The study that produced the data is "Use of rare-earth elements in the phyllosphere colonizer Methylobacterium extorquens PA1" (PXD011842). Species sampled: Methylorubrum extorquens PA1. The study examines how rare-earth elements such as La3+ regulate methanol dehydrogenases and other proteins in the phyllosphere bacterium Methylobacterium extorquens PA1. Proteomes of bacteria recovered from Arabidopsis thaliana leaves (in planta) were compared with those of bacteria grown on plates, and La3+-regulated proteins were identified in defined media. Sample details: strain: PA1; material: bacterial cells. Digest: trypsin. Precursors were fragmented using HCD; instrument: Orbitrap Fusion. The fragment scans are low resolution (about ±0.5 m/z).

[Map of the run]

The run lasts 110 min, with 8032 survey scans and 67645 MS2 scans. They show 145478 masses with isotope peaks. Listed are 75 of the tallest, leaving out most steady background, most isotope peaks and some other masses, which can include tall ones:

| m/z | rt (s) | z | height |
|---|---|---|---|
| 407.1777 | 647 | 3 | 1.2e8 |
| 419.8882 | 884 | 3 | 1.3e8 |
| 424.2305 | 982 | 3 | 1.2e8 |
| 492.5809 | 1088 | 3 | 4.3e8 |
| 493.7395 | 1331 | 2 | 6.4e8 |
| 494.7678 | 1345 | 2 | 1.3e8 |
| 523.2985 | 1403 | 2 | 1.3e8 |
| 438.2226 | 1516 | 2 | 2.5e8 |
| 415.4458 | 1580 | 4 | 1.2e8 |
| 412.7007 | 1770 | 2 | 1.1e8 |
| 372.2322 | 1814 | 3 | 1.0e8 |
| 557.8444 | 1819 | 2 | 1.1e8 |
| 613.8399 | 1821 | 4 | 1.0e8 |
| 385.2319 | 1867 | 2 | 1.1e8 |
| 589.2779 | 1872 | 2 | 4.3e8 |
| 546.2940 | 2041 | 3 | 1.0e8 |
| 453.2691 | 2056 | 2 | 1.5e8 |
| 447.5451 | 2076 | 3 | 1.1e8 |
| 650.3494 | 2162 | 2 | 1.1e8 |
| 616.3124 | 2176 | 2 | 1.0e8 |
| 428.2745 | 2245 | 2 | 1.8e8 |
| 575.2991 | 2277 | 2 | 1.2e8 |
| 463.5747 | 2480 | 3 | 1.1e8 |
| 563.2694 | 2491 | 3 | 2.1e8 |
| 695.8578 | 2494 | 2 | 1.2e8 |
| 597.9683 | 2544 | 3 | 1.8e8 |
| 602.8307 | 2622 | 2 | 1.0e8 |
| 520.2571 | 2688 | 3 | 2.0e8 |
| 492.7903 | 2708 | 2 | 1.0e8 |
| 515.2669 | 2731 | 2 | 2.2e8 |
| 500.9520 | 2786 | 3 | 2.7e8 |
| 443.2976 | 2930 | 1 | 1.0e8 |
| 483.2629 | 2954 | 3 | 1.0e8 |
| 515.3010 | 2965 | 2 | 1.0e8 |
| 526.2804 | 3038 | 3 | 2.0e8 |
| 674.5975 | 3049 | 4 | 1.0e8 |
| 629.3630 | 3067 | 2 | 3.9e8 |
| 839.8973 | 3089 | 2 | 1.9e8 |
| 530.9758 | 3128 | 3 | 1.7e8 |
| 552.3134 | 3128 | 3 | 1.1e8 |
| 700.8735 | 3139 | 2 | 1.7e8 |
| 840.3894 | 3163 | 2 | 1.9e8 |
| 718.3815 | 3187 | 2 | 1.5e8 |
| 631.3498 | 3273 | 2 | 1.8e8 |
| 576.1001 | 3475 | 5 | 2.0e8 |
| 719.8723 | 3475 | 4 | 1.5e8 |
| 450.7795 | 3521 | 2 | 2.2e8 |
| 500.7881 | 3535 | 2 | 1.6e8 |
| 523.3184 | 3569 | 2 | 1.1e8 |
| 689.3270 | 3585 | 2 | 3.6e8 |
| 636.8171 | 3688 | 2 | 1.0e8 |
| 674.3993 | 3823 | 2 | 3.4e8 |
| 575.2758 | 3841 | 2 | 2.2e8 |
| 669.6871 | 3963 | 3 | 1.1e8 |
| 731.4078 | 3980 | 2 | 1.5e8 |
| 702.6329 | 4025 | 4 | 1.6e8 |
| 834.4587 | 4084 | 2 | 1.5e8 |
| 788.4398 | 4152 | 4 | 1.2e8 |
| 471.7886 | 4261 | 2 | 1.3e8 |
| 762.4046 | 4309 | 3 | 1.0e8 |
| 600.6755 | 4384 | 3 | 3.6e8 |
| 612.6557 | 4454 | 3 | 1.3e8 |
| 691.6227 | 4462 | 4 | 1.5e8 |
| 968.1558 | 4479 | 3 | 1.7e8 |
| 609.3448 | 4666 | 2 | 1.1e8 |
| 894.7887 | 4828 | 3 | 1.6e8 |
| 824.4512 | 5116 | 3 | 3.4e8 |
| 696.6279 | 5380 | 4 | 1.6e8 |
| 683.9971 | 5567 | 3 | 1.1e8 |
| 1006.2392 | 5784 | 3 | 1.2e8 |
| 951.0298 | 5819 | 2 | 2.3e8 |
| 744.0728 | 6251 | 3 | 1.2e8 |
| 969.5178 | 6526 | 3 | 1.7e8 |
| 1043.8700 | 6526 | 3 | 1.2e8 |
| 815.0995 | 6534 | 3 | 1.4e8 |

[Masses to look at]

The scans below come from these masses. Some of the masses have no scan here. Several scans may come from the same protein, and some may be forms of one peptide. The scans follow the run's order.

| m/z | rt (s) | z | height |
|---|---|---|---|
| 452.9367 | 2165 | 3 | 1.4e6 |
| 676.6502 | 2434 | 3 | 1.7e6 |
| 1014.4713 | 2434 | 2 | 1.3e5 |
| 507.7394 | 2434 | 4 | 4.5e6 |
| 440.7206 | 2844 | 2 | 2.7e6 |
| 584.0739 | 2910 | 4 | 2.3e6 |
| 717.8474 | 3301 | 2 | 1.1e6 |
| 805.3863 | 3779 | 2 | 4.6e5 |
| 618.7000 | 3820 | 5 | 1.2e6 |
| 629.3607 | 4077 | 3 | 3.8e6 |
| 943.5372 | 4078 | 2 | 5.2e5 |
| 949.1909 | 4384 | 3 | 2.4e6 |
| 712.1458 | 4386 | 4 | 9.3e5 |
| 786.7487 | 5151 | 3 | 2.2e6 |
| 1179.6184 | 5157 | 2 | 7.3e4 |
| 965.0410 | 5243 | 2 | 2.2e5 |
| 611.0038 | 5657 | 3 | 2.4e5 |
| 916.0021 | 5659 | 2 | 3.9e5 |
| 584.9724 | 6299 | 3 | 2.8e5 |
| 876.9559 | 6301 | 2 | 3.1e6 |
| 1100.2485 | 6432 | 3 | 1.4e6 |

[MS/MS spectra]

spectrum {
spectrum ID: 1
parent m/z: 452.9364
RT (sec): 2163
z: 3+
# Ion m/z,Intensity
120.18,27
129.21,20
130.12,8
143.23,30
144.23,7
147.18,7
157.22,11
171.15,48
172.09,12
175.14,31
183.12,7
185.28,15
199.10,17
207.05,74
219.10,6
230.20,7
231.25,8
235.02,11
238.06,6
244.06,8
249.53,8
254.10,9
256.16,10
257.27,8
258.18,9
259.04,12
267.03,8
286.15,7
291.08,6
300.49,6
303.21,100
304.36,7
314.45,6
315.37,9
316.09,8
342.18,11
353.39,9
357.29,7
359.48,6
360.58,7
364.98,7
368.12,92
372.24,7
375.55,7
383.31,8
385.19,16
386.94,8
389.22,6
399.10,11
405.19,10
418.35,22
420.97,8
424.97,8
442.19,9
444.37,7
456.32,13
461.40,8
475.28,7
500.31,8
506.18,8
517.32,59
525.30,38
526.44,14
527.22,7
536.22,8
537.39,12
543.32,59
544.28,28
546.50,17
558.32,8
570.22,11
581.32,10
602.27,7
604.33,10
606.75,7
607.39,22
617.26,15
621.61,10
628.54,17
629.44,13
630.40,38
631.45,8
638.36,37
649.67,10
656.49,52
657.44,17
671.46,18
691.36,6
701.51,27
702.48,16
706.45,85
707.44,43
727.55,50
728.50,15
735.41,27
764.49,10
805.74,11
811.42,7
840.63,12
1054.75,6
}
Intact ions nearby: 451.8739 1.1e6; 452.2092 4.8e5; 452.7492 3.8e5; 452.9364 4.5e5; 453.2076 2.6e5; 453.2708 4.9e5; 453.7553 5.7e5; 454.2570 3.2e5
Peaks accounted for:
175.14	y_1 +R
303.21	y_2 +K
418.35	y_3 +D
517.32	y_4 +V
630.40	y_5 +I
701.51	y_6 +A
385.19	b_3 +RID
456.32	b_4 +A
543.32	b_5 +S
656.49	b_6 +L
727.55	b_7 +A
840.63	b_8 +I
420.97	b_8++
1054.75	b_10 +VD
500.31	y_4-NH3
525.30	b_5-H2O
638.36	b_6-H2O
461.40	b_9-H2O++
129.21	a_1
357.29	a_3
526.44	b_5-H2O isotope
631.45	y_5 isotope
657.44	b_6 isotope
728.50	b_7 isotope
Best hit: RIDASLAIVDKR
Estimated probability: 99%
Lower-ranked matches: none

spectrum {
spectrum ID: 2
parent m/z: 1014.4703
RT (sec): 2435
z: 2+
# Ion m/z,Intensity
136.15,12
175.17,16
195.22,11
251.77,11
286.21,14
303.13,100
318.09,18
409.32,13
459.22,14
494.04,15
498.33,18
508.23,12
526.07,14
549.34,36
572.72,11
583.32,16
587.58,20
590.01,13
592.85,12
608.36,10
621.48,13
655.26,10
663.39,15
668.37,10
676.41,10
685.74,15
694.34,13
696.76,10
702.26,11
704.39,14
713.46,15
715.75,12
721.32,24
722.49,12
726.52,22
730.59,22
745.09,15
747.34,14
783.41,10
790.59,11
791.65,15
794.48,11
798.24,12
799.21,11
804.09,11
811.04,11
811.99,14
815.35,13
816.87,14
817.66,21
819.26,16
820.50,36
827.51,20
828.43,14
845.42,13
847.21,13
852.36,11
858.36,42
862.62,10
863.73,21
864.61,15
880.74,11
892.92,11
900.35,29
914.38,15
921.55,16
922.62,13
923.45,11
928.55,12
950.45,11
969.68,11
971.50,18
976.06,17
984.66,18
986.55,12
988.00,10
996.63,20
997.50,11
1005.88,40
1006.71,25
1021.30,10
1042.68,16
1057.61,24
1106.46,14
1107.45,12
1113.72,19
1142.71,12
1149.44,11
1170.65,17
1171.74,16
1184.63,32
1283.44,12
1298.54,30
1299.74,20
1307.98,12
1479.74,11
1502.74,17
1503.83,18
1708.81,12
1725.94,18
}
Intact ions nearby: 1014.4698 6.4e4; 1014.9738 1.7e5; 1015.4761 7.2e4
Peaks accounted for:
175.17	y_1 +R
303.13	y_2 +Q
549.34	y_4 +MD
721.32	y_6 +GD
858.36	y_7 +H
971.50	y_8 +L
1042.68	y_9 +A
1113.72	y_10 +A
1184.63	y_11 +A
592.85	y_11++
1298.54	y_12 +N
1502.74	y_14 +GF
820.50	y_15++ +H
583.32	b_6
730.59	b_7 +F
986.55	b_10 +NAA
1057.61	b_11 +A
1170.65	b_12 +L
1479.74	b_15 +HGD
1725.94	b_17 +MD
286.21	y_2-NH3
704.39	y_6-NH3
508.23	b_5-H2O
827.51	b_8-NH3
498.33	a_5
1708.81	b_17-NH3 or y_16-H2O
1005.88	precursor-H2O++
722.49	y_6 isotope
828.43	b_8-NH3 isotope
1171.74	b_12 isotope
1503.83	y_14 isotope
Best hit: SLTSHGFNAAALHGDMDQR
Estimated probability: 99%
Lower-ranked matches: none

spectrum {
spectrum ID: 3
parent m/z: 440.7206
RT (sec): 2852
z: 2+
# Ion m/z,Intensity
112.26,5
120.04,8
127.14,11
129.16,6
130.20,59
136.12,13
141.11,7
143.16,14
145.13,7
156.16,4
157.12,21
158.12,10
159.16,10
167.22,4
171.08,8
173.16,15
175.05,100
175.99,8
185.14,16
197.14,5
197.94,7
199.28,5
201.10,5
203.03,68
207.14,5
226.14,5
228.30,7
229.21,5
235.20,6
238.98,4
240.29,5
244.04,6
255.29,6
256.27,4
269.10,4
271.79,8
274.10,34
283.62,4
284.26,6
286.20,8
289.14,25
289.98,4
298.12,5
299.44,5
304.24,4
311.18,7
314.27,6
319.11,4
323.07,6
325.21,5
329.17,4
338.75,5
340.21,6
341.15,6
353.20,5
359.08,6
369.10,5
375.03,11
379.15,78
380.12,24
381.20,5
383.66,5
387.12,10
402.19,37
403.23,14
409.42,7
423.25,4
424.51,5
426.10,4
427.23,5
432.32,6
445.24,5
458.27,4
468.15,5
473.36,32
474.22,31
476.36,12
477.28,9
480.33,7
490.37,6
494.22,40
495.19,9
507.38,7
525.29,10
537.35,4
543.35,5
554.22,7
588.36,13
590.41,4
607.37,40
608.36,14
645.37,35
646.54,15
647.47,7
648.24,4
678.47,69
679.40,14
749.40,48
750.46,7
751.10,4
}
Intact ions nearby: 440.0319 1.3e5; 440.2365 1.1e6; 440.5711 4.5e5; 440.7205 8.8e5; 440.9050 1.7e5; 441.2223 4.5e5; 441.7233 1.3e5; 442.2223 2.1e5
Peaks accounted for:
379.15	y_3 +GFR
494.22	y_4 +D
607.37	y_5 +L
678.47	y_6 +A
749.40	y_7 +A
203.03	b_2 +MA
274.10	b_3 +A
387.12	b_4 +L
157.12	y_1-H2O
185.14	b_2-H2O
175.05	a_2 or y_1
120.04	imm. F
380.12	y_3 isotope
495.19	y_4 isotope
608.36	y_5 isotope
679.40	y_6 isotope
750.46	y_7 isotope
Best hit: MAALDGFR
Estimated probability: 99%
Lower-ranked matches: none

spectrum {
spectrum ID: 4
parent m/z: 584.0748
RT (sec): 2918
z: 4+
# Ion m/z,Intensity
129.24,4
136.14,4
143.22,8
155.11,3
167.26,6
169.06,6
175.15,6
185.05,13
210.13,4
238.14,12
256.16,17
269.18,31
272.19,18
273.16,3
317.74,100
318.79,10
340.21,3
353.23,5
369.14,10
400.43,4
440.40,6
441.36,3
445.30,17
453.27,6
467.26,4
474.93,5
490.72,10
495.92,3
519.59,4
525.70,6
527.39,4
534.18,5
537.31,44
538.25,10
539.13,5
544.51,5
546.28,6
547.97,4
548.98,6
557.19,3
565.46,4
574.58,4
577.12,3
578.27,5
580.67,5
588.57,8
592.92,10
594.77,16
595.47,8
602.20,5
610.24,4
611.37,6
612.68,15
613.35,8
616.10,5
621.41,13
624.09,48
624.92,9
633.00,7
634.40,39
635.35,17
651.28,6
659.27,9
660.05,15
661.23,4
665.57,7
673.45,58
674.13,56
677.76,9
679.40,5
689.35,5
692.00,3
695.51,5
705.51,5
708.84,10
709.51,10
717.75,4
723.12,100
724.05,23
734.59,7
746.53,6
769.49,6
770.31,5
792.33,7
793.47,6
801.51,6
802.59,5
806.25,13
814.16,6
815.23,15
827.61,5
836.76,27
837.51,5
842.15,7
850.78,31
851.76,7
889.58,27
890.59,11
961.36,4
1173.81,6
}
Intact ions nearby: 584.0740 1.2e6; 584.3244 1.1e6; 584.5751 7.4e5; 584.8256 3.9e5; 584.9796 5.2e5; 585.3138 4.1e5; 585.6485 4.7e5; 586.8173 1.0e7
Peaks accounted for:
175.15	y_1 +R
490.72	b_8++
624.09	b_11++ +PVA
673.45	b_12++ +V
708.84	b_13++ +A
806.25	b_15++ +PP
185.05	b_3++ or y_3++
272.19	y_2 or b_2
369.14	b_3 or y_3
Best hit: RDPVREPEPVAVAPPAPLAPPR picked at isotope +2
Estimated probability: 40%
Lower-ranked matches: none

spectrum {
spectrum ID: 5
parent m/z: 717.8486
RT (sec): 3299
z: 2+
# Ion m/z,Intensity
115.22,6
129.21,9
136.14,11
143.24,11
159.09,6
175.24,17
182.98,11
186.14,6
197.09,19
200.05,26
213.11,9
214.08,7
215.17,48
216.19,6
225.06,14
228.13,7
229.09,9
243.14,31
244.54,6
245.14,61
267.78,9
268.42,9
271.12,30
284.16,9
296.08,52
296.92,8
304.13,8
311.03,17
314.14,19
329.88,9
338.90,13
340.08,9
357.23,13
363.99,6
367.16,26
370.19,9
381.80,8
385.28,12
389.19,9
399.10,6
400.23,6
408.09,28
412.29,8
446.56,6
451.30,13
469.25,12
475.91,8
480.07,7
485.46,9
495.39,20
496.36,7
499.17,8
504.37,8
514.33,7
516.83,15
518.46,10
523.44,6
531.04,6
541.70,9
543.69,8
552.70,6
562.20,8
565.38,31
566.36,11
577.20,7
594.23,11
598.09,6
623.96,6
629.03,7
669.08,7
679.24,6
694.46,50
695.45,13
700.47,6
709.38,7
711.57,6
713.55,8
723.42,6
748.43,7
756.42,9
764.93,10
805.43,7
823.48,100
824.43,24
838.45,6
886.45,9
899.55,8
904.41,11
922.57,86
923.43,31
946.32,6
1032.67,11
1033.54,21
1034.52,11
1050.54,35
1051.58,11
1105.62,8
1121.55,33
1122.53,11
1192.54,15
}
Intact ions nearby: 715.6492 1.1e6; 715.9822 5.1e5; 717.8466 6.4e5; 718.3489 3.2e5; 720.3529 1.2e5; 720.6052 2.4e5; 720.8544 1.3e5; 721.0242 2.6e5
Peaks accounted for:
175.24	y_1 +R
304.13	y_2 +E
451.30	y_3 +F
565.38	y_4 +N
694.46	y_5 +E
823.48	y_6 +E
412.29	y_6++
922.57	y_7 +V
1050.54	y_8 +Q
1121.55	y_9 +A
1192.54	y_10 +A
243.14	b_2 +EL
314.14	b_3 +A
385.28	b_4 +A
805.43	y_6-H2O
904.41	y_7-H2O
1033.54	y_8-NH3
225.06	b_2-H2O
296.08	b_3-H2O
367.16	b_4-H2O
495.39	b_5-H2O
723.42	b_7-H2O
215.17	a_2
357.23	a_4
485.46	a_5
713.55	a_7
566.36	y_4 isotope
695.45	y_5 isotope
824.43	y_6 isotope
923.43	y_7 isotope
1034.52	y_8-NH3 isotope
1051.58	y_8 isotope
1122.53	y_9 isotope
Best hit: ELAAQVEENFER
Estimated probability: 99%
Lower-ranked matches: none

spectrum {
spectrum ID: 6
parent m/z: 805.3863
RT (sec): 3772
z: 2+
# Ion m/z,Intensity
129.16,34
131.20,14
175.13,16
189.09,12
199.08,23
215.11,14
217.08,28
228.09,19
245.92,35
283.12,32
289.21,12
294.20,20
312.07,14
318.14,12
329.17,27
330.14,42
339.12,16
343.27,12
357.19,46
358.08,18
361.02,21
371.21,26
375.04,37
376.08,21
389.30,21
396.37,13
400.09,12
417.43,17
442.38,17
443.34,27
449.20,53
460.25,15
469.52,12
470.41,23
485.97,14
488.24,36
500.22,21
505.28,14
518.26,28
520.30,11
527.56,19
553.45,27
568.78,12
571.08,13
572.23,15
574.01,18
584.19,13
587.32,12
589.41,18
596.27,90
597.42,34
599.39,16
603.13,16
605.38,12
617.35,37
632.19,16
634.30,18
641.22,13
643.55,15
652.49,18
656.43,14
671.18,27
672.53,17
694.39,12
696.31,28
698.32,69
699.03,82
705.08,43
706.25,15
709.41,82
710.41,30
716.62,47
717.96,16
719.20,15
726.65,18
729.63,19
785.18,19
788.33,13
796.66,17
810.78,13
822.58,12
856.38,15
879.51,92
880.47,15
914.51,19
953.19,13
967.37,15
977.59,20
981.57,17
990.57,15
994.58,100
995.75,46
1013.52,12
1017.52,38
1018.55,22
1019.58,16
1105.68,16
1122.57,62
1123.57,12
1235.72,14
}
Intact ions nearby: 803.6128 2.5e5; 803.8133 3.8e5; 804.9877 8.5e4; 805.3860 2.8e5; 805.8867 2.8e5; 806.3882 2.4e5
Peaks accounted for:
175.13	y_1 +R
289.21	y_2 +N
449.20	y_3 +C(cam)
596.27	y_4 +F
709.41	y_5 +I
822.58	y_6 +I
879.51	y_7 +G
994.58	y_8 +N(deam)
1122.57	y_9 +Q
1235.72	y_10 +L
245.92	b_3 +SAS
375.04	b_4 +E
488.24	b_5 +L
788.33	b_8 +QN(deam)G
228.09	b_3-H2O
357.19	b_4-H2O
599.39	b_6-NH3
131.20	a_2
460.25	a_5
796.66	precursor-H2O++
597.42	y_4 isotope
710.41	y_5 isotope
880.47	y_7 isotope
995.75	y_8 isotope
1123.57	y_9 isotope
Best hit: SASELQN(deam)GIIFC(cam)NR
Estimated probability: 98%
Lower-ranked matches: none

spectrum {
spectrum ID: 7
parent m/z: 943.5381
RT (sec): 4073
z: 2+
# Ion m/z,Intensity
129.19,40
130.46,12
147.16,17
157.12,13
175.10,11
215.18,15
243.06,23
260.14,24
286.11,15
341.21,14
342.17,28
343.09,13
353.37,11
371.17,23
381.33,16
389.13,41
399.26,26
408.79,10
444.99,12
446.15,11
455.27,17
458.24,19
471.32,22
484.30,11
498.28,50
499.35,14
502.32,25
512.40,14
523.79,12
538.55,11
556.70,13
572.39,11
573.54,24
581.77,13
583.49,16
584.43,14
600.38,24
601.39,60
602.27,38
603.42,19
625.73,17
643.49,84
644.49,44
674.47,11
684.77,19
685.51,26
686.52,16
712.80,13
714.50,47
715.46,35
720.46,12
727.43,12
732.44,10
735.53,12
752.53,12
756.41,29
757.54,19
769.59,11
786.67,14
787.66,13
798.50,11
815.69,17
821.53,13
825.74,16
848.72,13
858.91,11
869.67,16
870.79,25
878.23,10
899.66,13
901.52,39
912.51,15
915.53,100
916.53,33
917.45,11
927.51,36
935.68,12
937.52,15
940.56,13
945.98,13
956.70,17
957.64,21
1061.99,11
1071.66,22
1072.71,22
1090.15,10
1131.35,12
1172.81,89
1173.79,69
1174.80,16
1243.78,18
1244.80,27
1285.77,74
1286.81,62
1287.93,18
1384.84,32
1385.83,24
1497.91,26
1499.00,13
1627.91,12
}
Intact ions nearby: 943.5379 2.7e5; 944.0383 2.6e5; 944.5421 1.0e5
Peaks accounted for:
147.16	y_1 +K
643.49	y_6
756.41	y_7 +L
869.67	y_8 +I
956.70	y_9 +S
1071.66	y_10 +D
1172.81	y_11 +T
1285.77	y_12 +I
1384.84	y_13 +V
1497.91	y_14 +L
878.23	y_16++ +KE
260.14	b_2 +MK
389.13	b_3 +E
502.32	b_4 +L
601.39	b_5 +V
714.50	b_6 +I
815.69	b_7 +T
1243.78	b_11
129.19	y_1-H2O
243.06	b_2-NH3
371.17	b_3-H2O
484.30	b_4-H2O
583.49	b_5-H2O
798.50	b_7-NH3
912.51	b_8-H2O
644.49	y_6 isotope
1173.79	y_11 isotope
1286.81	y_12 isotope
1385.83	y_13 isotope
1499.00	y_14 isotope
Best hit: MKELVITDSILPTQAVK
Estimated probability: 99%
Lower-ranked matches: none

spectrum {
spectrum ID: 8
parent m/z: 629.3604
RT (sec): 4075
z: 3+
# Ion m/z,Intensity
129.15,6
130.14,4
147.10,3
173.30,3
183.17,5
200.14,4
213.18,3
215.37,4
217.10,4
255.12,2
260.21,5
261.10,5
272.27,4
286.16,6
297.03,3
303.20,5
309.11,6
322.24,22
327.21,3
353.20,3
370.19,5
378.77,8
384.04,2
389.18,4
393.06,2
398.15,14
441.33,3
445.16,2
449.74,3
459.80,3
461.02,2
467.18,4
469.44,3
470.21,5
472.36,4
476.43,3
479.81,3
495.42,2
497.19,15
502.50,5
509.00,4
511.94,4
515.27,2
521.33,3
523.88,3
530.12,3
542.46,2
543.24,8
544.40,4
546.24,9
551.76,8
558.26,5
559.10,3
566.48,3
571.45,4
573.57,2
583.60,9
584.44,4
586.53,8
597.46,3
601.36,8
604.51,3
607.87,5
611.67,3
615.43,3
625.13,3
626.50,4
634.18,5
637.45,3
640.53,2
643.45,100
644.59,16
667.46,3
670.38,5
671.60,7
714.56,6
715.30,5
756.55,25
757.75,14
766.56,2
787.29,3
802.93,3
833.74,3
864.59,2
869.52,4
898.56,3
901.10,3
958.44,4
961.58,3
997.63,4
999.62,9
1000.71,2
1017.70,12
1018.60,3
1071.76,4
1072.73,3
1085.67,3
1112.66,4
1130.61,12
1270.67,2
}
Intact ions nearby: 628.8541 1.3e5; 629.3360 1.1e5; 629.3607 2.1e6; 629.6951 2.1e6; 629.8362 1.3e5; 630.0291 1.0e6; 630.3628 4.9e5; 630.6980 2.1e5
The same neutral mass as scan 7, at another charge and at about the same time. The peaks in common include that scan's b_2, b_3, b_5, b_6, y_1, y_6, y_7 and y_10.
Peaks accounted for:
147.10	y_1 +K
546.24	y_5
643.45	y_6 +P
322.24	y_6++
756.55	y_7 +L
1071.76	y_10 +DSI
260.21	b_2 +MK
389.18	b_3 +E
601.36	b_5 +LV
714.56	b_6 +I
1017.70	b_9 +TDS
1130.61	b_10 +I
583.60	b_5-H2O
999.62	b_9-H2O
644.59	y_6 isotope
1000.71	b_9-H2O isotope
1018.60	b_9 isotope
1072.73	y_10 isotope
Best hit: MKELVITDSILPTQAVK
Estimated probability: 99%
Lower-ranked matches: none

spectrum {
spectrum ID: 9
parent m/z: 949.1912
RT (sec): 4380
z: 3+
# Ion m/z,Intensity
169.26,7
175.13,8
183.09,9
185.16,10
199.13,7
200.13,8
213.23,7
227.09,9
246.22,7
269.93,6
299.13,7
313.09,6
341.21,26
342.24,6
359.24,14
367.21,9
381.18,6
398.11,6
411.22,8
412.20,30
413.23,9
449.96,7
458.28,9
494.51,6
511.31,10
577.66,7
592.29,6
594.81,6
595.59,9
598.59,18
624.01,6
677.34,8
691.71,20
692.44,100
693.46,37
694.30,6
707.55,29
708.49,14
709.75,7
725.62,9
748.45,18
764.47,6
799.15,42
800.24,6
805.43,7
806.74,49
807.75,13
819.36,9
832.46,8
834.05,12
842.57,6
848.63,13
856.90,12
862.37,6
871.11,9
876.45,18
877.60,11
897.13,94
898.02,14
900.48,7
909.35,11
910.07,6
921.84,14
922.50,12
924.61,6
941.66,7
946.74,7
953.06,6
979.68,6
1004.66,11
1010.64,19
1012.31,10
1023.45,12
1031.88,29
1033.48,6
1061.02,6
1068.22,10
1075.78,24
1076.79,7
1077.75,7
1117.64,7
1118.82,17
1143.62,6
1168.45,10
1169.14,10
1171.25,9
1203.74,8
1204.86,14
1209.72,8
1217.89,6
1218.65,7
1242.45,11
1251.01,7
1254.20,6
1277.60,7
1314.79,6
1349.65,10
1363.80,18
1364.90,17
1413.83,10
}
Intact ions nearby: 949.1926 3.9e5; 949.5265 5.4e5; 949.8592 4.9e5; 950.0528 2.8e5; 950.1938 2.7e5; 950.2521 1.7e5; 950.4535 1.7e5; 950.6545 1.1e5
Peaks accounted for:
175.13	y_1 +R
246.22	y_2 +A
359.24	y_3 +L
458.28	y_4 +V
692.44	y_6 +PH
805.43	y_7 +I
876.45	y_8 +A
1004.66	y_9 +Q
1075.78	y_10 +A
1203.74	y_11 +Q
1413.83	y_13 +PI
707.55	y_13++
806.74	y_15++ +PT
871.11	y_16++ +E
1031.88	y_19++ +GYT
1168.45	y_22++ +TTA
1217.89	y_23++ +V
213.23	b_2 +VL
341.21	b_3 +Q
412.20	b_4 +A
511.31	b_5 +V
185.16	a_2
921.84	y_17++ or b_18++
413.23	b_4 isotope
693.46	y_6 isotope
877.60	y_8 isotope
1076.79	y_10 isotope
Best hit: VLQAVTTAGYTEPTPIQAQAIPHVLAR
Estimated probability: 99%
Lower-ranked matches: none

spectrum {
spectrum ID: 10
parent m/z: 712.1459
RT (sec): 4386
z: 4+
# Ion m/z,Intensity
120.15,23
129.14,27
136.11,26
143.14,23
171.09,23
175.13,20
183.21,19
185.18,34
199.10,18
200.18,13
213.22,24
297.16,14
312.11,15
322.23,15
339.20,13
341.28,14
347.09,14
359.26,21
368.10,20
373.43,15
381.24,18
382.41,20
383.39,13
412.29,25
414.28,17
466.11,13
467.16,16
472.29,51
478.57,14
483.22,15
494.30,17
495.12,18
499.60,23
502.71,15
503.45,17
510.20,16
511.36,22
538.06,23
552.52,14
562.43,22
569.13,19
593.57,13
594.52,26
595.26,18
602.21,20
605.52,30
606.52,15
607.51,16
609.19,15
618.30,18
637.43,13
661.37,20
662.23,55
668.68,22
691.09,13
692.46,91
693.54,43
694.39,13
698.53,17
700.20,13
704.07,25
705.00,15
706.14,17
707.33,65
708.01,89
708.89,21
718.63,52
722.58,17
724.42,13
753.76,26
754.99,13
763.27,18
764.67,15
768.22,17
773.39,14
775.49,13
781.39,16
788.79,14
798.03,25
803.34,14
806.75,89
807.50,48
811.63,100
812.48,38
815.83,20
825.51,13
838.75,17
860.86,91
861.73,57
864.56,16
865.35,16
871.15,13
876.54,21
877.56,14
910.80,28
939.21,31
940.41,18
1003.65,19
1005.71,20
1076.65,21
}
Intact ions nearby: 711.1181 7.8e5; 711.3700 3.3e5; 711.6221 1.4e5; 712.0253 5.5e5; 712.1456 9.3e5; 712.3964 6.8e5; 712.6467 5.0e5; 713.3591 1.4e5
The same neutral mass as scan 9, at another charge and at about the same time. Shared peaks include scan 9's b_5, y_1, y_3, y_6, y_8, y_13++, y_15++ and y_16++.
Peaks accounted for:
175.13	y_1 +R
359.26	y_3 +LA
595.26	y_5 +HV
692.46	y_6 +P
876.54	y_8 +AI
707.33	y_13++
472.29	y_13+++
806.75	y_15++ +PT
871.15	y_16++ +E
213.22	b_2 +VL
412.29	b_4 +QA
511.36	b_5 +V
185.18	a_2
341.28	b_3 or y_3-H2O
136.11	imm. Y
693.54	y_6 isotope
877.56	y_8 isotope
Best hit: VLQAVTTAGYTEPTPIQAQAIPHVLAR
Estimated probability: 99%
Lower-ranked matches: none

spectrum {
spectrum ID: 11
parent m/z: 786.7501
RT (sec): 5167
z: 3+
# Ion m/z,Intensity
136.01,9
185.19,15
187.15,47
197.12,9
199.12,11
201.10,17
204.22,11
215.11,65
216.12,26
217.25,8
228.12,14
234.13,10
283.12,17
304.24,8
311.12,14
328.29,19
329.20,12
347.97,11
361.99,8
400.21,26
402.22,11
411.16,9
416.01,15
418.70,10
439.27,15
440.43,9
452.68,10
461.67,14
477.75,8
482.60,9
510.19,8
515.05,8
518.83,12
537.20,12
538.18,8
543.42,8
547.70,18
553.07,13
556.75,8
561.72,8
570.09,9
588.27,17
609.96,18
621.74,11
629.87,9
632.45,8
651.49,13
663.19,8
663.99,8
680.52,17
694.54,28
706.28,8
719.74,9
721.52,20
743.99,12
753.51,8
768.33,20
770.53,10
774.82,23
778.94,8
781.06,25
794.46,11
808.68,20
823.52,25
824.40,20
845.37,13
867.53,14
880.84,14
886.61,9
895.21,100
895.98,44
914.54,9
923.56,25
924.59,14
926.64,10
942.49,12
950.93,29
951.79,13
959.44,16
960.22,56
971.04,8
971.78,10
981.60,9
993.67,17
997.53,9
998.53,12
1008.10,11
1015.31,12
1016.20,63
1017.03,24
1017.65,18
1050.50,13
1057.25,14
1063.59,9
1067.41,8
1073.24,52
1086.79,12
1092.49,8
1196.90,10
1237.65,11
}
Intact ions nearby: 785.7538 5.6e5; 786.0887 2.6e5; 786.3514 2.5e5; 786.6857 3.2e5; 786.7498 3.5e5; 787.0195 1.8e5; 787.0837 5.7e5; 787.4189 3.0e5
Compared with scan 5, this peptide measures about 923.55 Da heavier. The peaks in common include scan 5's y_2, y_5, y_6 and y_8. Shifted by that mass: that scan's b_3 to 1237.65 (b_11 here).
Peaks accounted for:
304.24	y_2 +ER
694.54	y_5 +ENF
823.52	y_6 +E
1050.50	y_8 +QV
561.72	y_9++ +A
895.21	y_15++
959.44	y_16++ +E
1016.20	y_17++ +L
215.11	b_2 +TL
328.29	b_3 +I
1237.65	b_11
187.15	a_2
781.06	precursor-H2O+++
Best hit: TLILEPTRELAAQVEENFER
Estimated probability: 99%
Lower-ranked matches: none

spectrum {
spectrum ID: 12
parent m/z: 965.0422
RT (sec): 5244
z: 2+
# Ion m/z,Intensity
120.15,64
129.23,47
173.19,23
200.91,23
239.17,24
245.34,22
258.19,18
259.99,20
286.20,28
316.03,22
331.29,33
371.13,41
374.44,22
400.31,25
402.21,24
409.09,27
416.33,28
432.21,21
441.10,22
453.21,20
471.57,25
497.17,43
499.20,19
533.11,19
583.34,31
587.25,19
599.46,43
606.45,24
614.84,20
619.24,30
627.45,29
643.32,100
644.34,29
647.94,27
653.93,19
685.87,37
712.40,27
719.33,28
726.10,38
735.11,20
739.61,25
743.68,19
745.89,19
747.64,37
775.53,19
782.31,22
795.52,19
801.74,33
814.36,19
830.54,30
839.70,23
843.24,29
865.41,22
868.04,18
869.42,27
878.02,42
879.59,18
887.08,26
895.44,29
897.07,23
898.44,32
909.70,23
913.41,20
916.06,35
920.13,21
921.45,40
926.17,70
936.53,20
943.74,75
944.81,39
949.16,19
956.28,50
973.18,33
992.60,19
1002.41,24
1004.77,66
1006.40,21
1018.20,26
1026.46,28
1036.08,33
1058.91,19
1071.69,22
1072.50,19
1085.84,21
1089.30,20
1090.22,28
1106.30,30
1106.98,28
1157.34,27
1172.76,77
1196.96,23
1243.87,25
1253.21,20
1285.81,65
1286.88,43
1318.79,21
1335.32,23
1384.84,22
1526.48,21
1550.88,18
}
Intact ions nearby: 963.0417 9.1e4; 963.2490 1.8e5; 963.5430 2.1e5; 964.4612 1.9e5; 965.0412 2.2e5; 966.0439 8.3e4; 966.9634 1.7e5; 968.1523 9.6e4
Relative to scan 7, this peptide measures about 43.01 Da heavier. Recurring here: that scan's y_6, y_8, y_10, y_11, y_12, y_13 and y_16++. Shifted by that mass: scan 7's b_3 to 432.21.
Peaks accounted for:
643.32	y_6
869.42	y_8 +IL
1071.69	y_10 +DS
1172.76	y_11 +T
1285.81	y_12 +I
1384.84	y_13 +V
878.02	y_16++ +KEL
432.21	b_3 +(carb)-MKE
129.23	y_1-H2O
286.20	b_2-NH3
627.45	b_5-NH3
830.54	a_7
956.28	precursor-H2O++
1072.50	y_10 isotope
1286.88	y_12 isotope
Best hit: (carb)-MKELVITDSILPTQAVK
Estimated probability: 80%
Lower-ranked matches: MK(carb)ELVITDSILPTQAVK [5%]
The doubt is over which residue is modified.

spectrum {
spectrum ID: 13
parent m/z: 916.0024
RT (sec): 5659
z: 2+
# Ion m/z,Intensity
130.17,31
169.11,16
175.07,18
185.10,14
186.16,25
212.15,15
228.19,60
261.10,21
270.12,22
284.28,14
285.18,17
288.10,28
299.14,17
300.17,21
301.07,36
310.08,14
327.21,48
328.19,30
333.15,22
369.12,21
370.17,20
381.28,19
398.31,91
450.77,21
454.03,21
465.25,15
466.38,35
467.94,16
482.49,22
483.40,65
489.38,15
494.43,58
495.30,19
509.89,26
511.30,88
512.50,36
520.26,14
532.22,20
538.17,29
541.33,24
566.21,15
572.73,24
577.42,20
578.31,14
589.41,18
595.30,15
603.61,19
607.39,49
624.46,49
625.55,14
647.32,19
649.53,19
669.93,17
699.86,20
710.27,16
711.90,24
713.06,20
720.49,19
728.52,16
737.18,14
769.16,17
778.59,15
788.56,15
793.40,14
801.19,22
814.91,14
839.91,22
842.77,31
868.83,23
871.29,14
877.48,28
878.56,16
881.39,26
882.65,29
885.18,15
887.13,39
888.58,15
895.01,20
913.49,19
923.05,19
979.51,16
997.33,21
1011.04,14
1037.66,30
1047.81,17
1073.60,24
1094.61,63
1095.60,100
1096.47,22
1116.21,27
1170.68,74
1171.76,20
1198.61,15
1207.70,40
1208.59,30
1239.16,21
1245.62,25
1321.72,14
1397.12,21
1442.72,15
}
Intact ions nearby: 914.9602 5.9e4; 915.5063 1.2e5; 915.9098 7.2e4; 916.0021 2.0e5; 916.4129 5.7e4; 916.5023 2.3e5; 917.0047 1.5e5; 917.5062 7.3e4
Peaks accounted for:
333.15	y_3 +DAK
647.32	y_6 +ADQ
881.39	y_8 +SF
1094.61	y_11 +GGV
1207.70	y_12 +I
228.19	b_2 +LN
327.21	b_3 +V
398.31	b_4 +A
511.30	b_5 +L
624.46	b_6 +I
130.17	y_1-NH3
381.28	b_4-NH3
494.43	b_5-NH3
607.39	b_6-NH3
720.49	b_7-NH3
483.40	a_5
1037.66	b_11 or y_10
495.30	b_5-NH3 isotope
625.55	b_6 isotope
1208.59	y_12 isotope
Best hit: LNVALIIGGVSFADQDAK
Estimated probability: 98%
Lower-ranked matches: none

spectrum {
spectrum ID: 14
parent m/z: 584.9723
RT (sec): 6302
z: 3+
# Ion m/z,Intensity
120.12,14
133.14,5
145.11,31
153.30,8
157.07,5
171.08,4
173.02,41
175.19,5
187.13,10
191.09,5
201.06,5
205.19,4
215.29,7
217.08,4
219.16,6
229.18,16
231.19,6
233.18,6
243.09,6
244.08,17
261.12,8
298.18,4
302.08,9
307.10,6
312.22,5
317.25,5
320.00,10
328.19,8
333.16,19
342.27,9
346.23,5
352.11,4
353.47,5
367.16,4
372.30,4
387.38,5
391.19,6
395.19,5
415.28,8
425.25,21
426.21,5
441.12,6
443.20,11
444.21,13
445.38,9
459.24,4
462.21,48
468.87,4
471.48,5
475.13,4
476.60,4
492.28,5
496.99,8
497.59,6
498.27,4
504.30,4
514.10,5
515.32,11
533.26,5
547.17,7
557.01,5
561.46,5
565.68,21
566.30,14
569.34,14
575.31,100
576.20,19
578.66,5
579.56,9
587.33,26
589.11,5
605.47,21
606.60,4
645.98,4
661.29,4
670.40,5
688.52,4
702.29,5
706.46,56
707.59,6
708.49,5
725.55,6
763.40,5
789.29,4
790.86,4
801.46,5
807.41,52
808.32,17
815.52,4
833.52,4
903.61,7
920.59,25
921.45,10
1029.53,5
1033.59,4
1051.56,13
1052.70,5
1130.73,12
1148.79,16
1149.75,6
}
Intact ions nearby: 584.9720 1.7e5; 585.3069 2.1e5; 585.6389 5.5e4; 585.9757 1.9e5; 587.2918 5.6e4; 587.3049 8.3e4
Peaks accounted for:
175.19	y_1 +R
333.16	y_3 +TG
462.21	y_4 +E
575.31	y_5 +L
706.46	y_6 +M
807.41	y_7 +T
920.59	y_8 +L
1051.56	y_9 +M
1148.79	y_10 +P
173.02	b_2 +TA
244.08	b_3 +A
391.19	b_4 +F
492.28	b_5 +T
605.47	b_6 +L
702.29	b_7 +P
833.52	b_8 +M
444.21	y_4-H2O
587.33	b_6-H2O
515.32	b_10-H2O++
145.11	a_2
120.12	imm. F
576.20	y_5 isotope
606.60	b_6 isotope
707.59	y_6 isotope
808.32	y_7 isotope
921.45	y_8 isotope
1052.70	y_9 isotope
1149.75	y_10 isotope
Best hit: TAAFTLPMLTMLETGR
Estimated probability: 99%
Lower-ranked matches: none

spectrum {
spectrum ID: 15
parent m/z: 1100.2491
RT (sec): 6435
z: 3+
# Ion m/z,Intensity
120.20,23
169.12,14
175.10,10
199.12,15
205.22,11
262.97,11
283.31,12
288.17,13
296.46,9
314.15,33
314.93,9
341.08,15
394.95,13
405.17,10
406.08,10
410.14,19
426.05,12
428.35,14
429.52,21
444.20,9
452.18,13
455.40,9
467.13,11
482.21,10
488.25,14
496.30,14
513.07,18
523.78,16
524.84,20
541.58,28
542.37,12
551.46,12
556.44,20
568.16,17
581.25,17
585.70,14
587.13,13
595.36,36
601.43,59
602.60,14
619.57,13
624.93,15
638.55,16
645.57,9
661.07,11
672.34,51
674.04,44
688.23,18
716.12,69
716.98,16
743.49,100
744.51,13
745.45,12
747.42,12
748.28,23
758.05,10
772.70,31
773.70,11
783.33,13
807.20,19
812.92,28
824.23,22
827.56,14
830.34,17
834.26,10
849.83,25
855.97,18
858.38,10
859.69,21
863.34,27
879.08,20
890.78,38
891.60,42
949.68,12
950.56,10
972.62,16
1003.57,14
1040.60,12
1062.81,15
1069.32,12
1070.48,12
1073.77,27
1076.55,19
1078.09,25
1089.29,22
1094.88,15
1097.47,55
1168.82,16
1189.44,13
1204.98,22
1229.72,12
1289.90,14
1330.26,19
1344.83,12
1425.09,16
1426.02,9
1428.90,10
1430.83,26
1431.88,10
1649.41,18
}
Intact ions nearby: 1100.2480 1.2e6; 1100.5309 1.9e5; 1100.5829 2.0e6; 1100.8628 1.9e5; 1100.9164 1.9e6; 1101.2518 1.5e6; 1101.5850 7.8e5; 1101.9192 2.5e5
Peaks accounted for:
175.10	y_1 +R
405.17	y_3 +MV
601.43	y_5 +PV
672.34	y_6 +A
743.49	y_7 +A
890.78	y_8 +F
1003.57	y_9 +L
1430.83	y_13
716.12	y_13++
772.70	y_14++ +I
830.34	y_15++ +D
314.15	b_3 +VLT
524.84	b_10++
1289.90	b_12 +IQ
645.57	b_12++
674.04	b_13++ +G
747.42	b_14++ +F
120.20	imm. F
602.60	y_5 isotope
744.51	y_7 isotope
1431.88	y_13 isotope
Best hit: VLTLDLHAGQIQGFFDIPTDNLFAAPVMVR
Estimated probability: 99%
Lower-ranked matches: none

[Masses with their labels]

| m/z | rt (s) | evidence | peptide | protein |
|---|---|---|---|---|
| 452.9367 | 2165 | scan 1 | RIDASLAIVDKR | prs |
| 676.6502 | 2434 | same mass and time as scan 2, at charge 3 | SLTSHGFNAAALHGDMDQR | DEAD-box ATP-dependent RNA helicase RhpA (A0AAX3WCS8) |
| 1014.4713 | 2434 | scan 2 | SLTSHGFNAAALHGDMDQR | DEAD-box ATP-dependent RNA helicase RhpA (A0AAX3WCS8) |
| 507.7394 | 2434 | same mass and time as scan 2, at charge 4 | SLTSHGFNAAALHGDMDQR | DEAD-box ATP-dependent RNA helicase RhpA (A0AAX3WCS8) |
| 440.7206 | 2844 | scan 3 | MAALDGFR | DEAD-box ATP-dependent RNA helicase RhpA (A0AAX3WCS8) |
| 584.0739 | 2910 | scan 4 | RDPVREPEPVAVAPPAPLAPPR picked at isotope +2 (only a guess) | DEAD-box ATP-dependent RNA helicase RhpA (A0AAX3WCS8), if the peptide is right |
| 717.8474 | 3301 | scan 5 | ELAAQVEENFER | DEAD-box ATP-dependent RNA helicase RhpA (A0AAX3WCS8) |
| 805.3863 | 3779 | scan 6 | SASELQN(deam)GIIFC(cam)NR | DEAD-box ATP-dependent RNA helicase RhpA (A0AAX3WCS8) |
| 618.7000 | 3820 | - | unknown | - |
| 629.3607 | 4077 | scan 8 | MKELVITDSILPTQAVK | prs |
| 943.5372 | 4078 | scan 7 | MKELVITDSILPTQAVK | prs |
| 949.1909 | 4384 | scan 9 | VLQAVTTAGYTEPTPIQAQAIPHVLAR | DEAD-box ATP-dependent RNA helicase RhpA (A0AAX3WCS8) |
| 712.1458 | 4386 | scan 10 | VLQAVTTAGYTEPTPIQAQAIPHVLAR | DEAD-box ATP-dependent RNA helicase RhpA (A0AAX3WCS8) |
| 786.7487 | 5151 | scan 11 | TLILEPTRELAAQVEENFER | DEAD-box ATP-dependent RNA helicase RhpA (A0AAX3WCS8) |
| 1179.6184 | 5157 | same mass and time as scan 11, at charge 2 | TLILEPTRELAAQVEENFER | DEAD-box ATP-dependent RNA helicase RhpA (A0AAX3WCS8) |
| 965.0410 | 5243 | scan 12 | (carb)-MKELVITDSILPTQAVK (site uncertain) | prs |
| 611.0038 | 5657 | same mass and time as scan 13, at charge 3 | LNVALIIGGVSFADQDAK | DEAD-box ATP-dependent RNA helicase RhpA (A0AAX3WCS8) |
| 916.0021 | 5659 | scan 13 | LNVALIIGGVSFADQDAK | DEAD-box ATP-dependent RNA helicase RhpA (A0AAX3WCS8) |
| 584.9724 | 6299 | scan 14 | TAAFTLPMLTMLETGR | DEAD-box ATP-dependent RNA helicase RhpA (A0AAX3WCS8) |
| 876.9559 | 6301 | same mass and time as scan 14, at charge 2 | TAAFTLPMLTMLETGR | DEAD-box ATP-dependent RNA helicase RhpA (A0AAX3WCS8) |
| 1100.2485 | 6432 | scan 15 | VLTLDLHAGQIQGFFDIPTDNLFAAPVMVR | prs |

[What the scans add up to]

- Scans 1, 7, 8, 12 and 15: 3 peptides of Ribose-phosphate pyrophosphokinase (prs, A0A1S1P580, Methylorubrum extorquens). These scans cover residues 125-154, 184-195 and 266-282 of its 314 residues.
- Scans 2, 3, 5, 6, 9, 10, 11, 13 and 14: 8 peptides of DEAD-box ATP-dependent RNA helicase RhpA (KEC54_22425, A0AAX3WCS8, Methylorubrum extorquens). These scans cover residues 12-38, 52-67, 75-94, 101-118, 241-254, 264-282 and 285-292 of its 519 residues. Scan 4 may belong here too.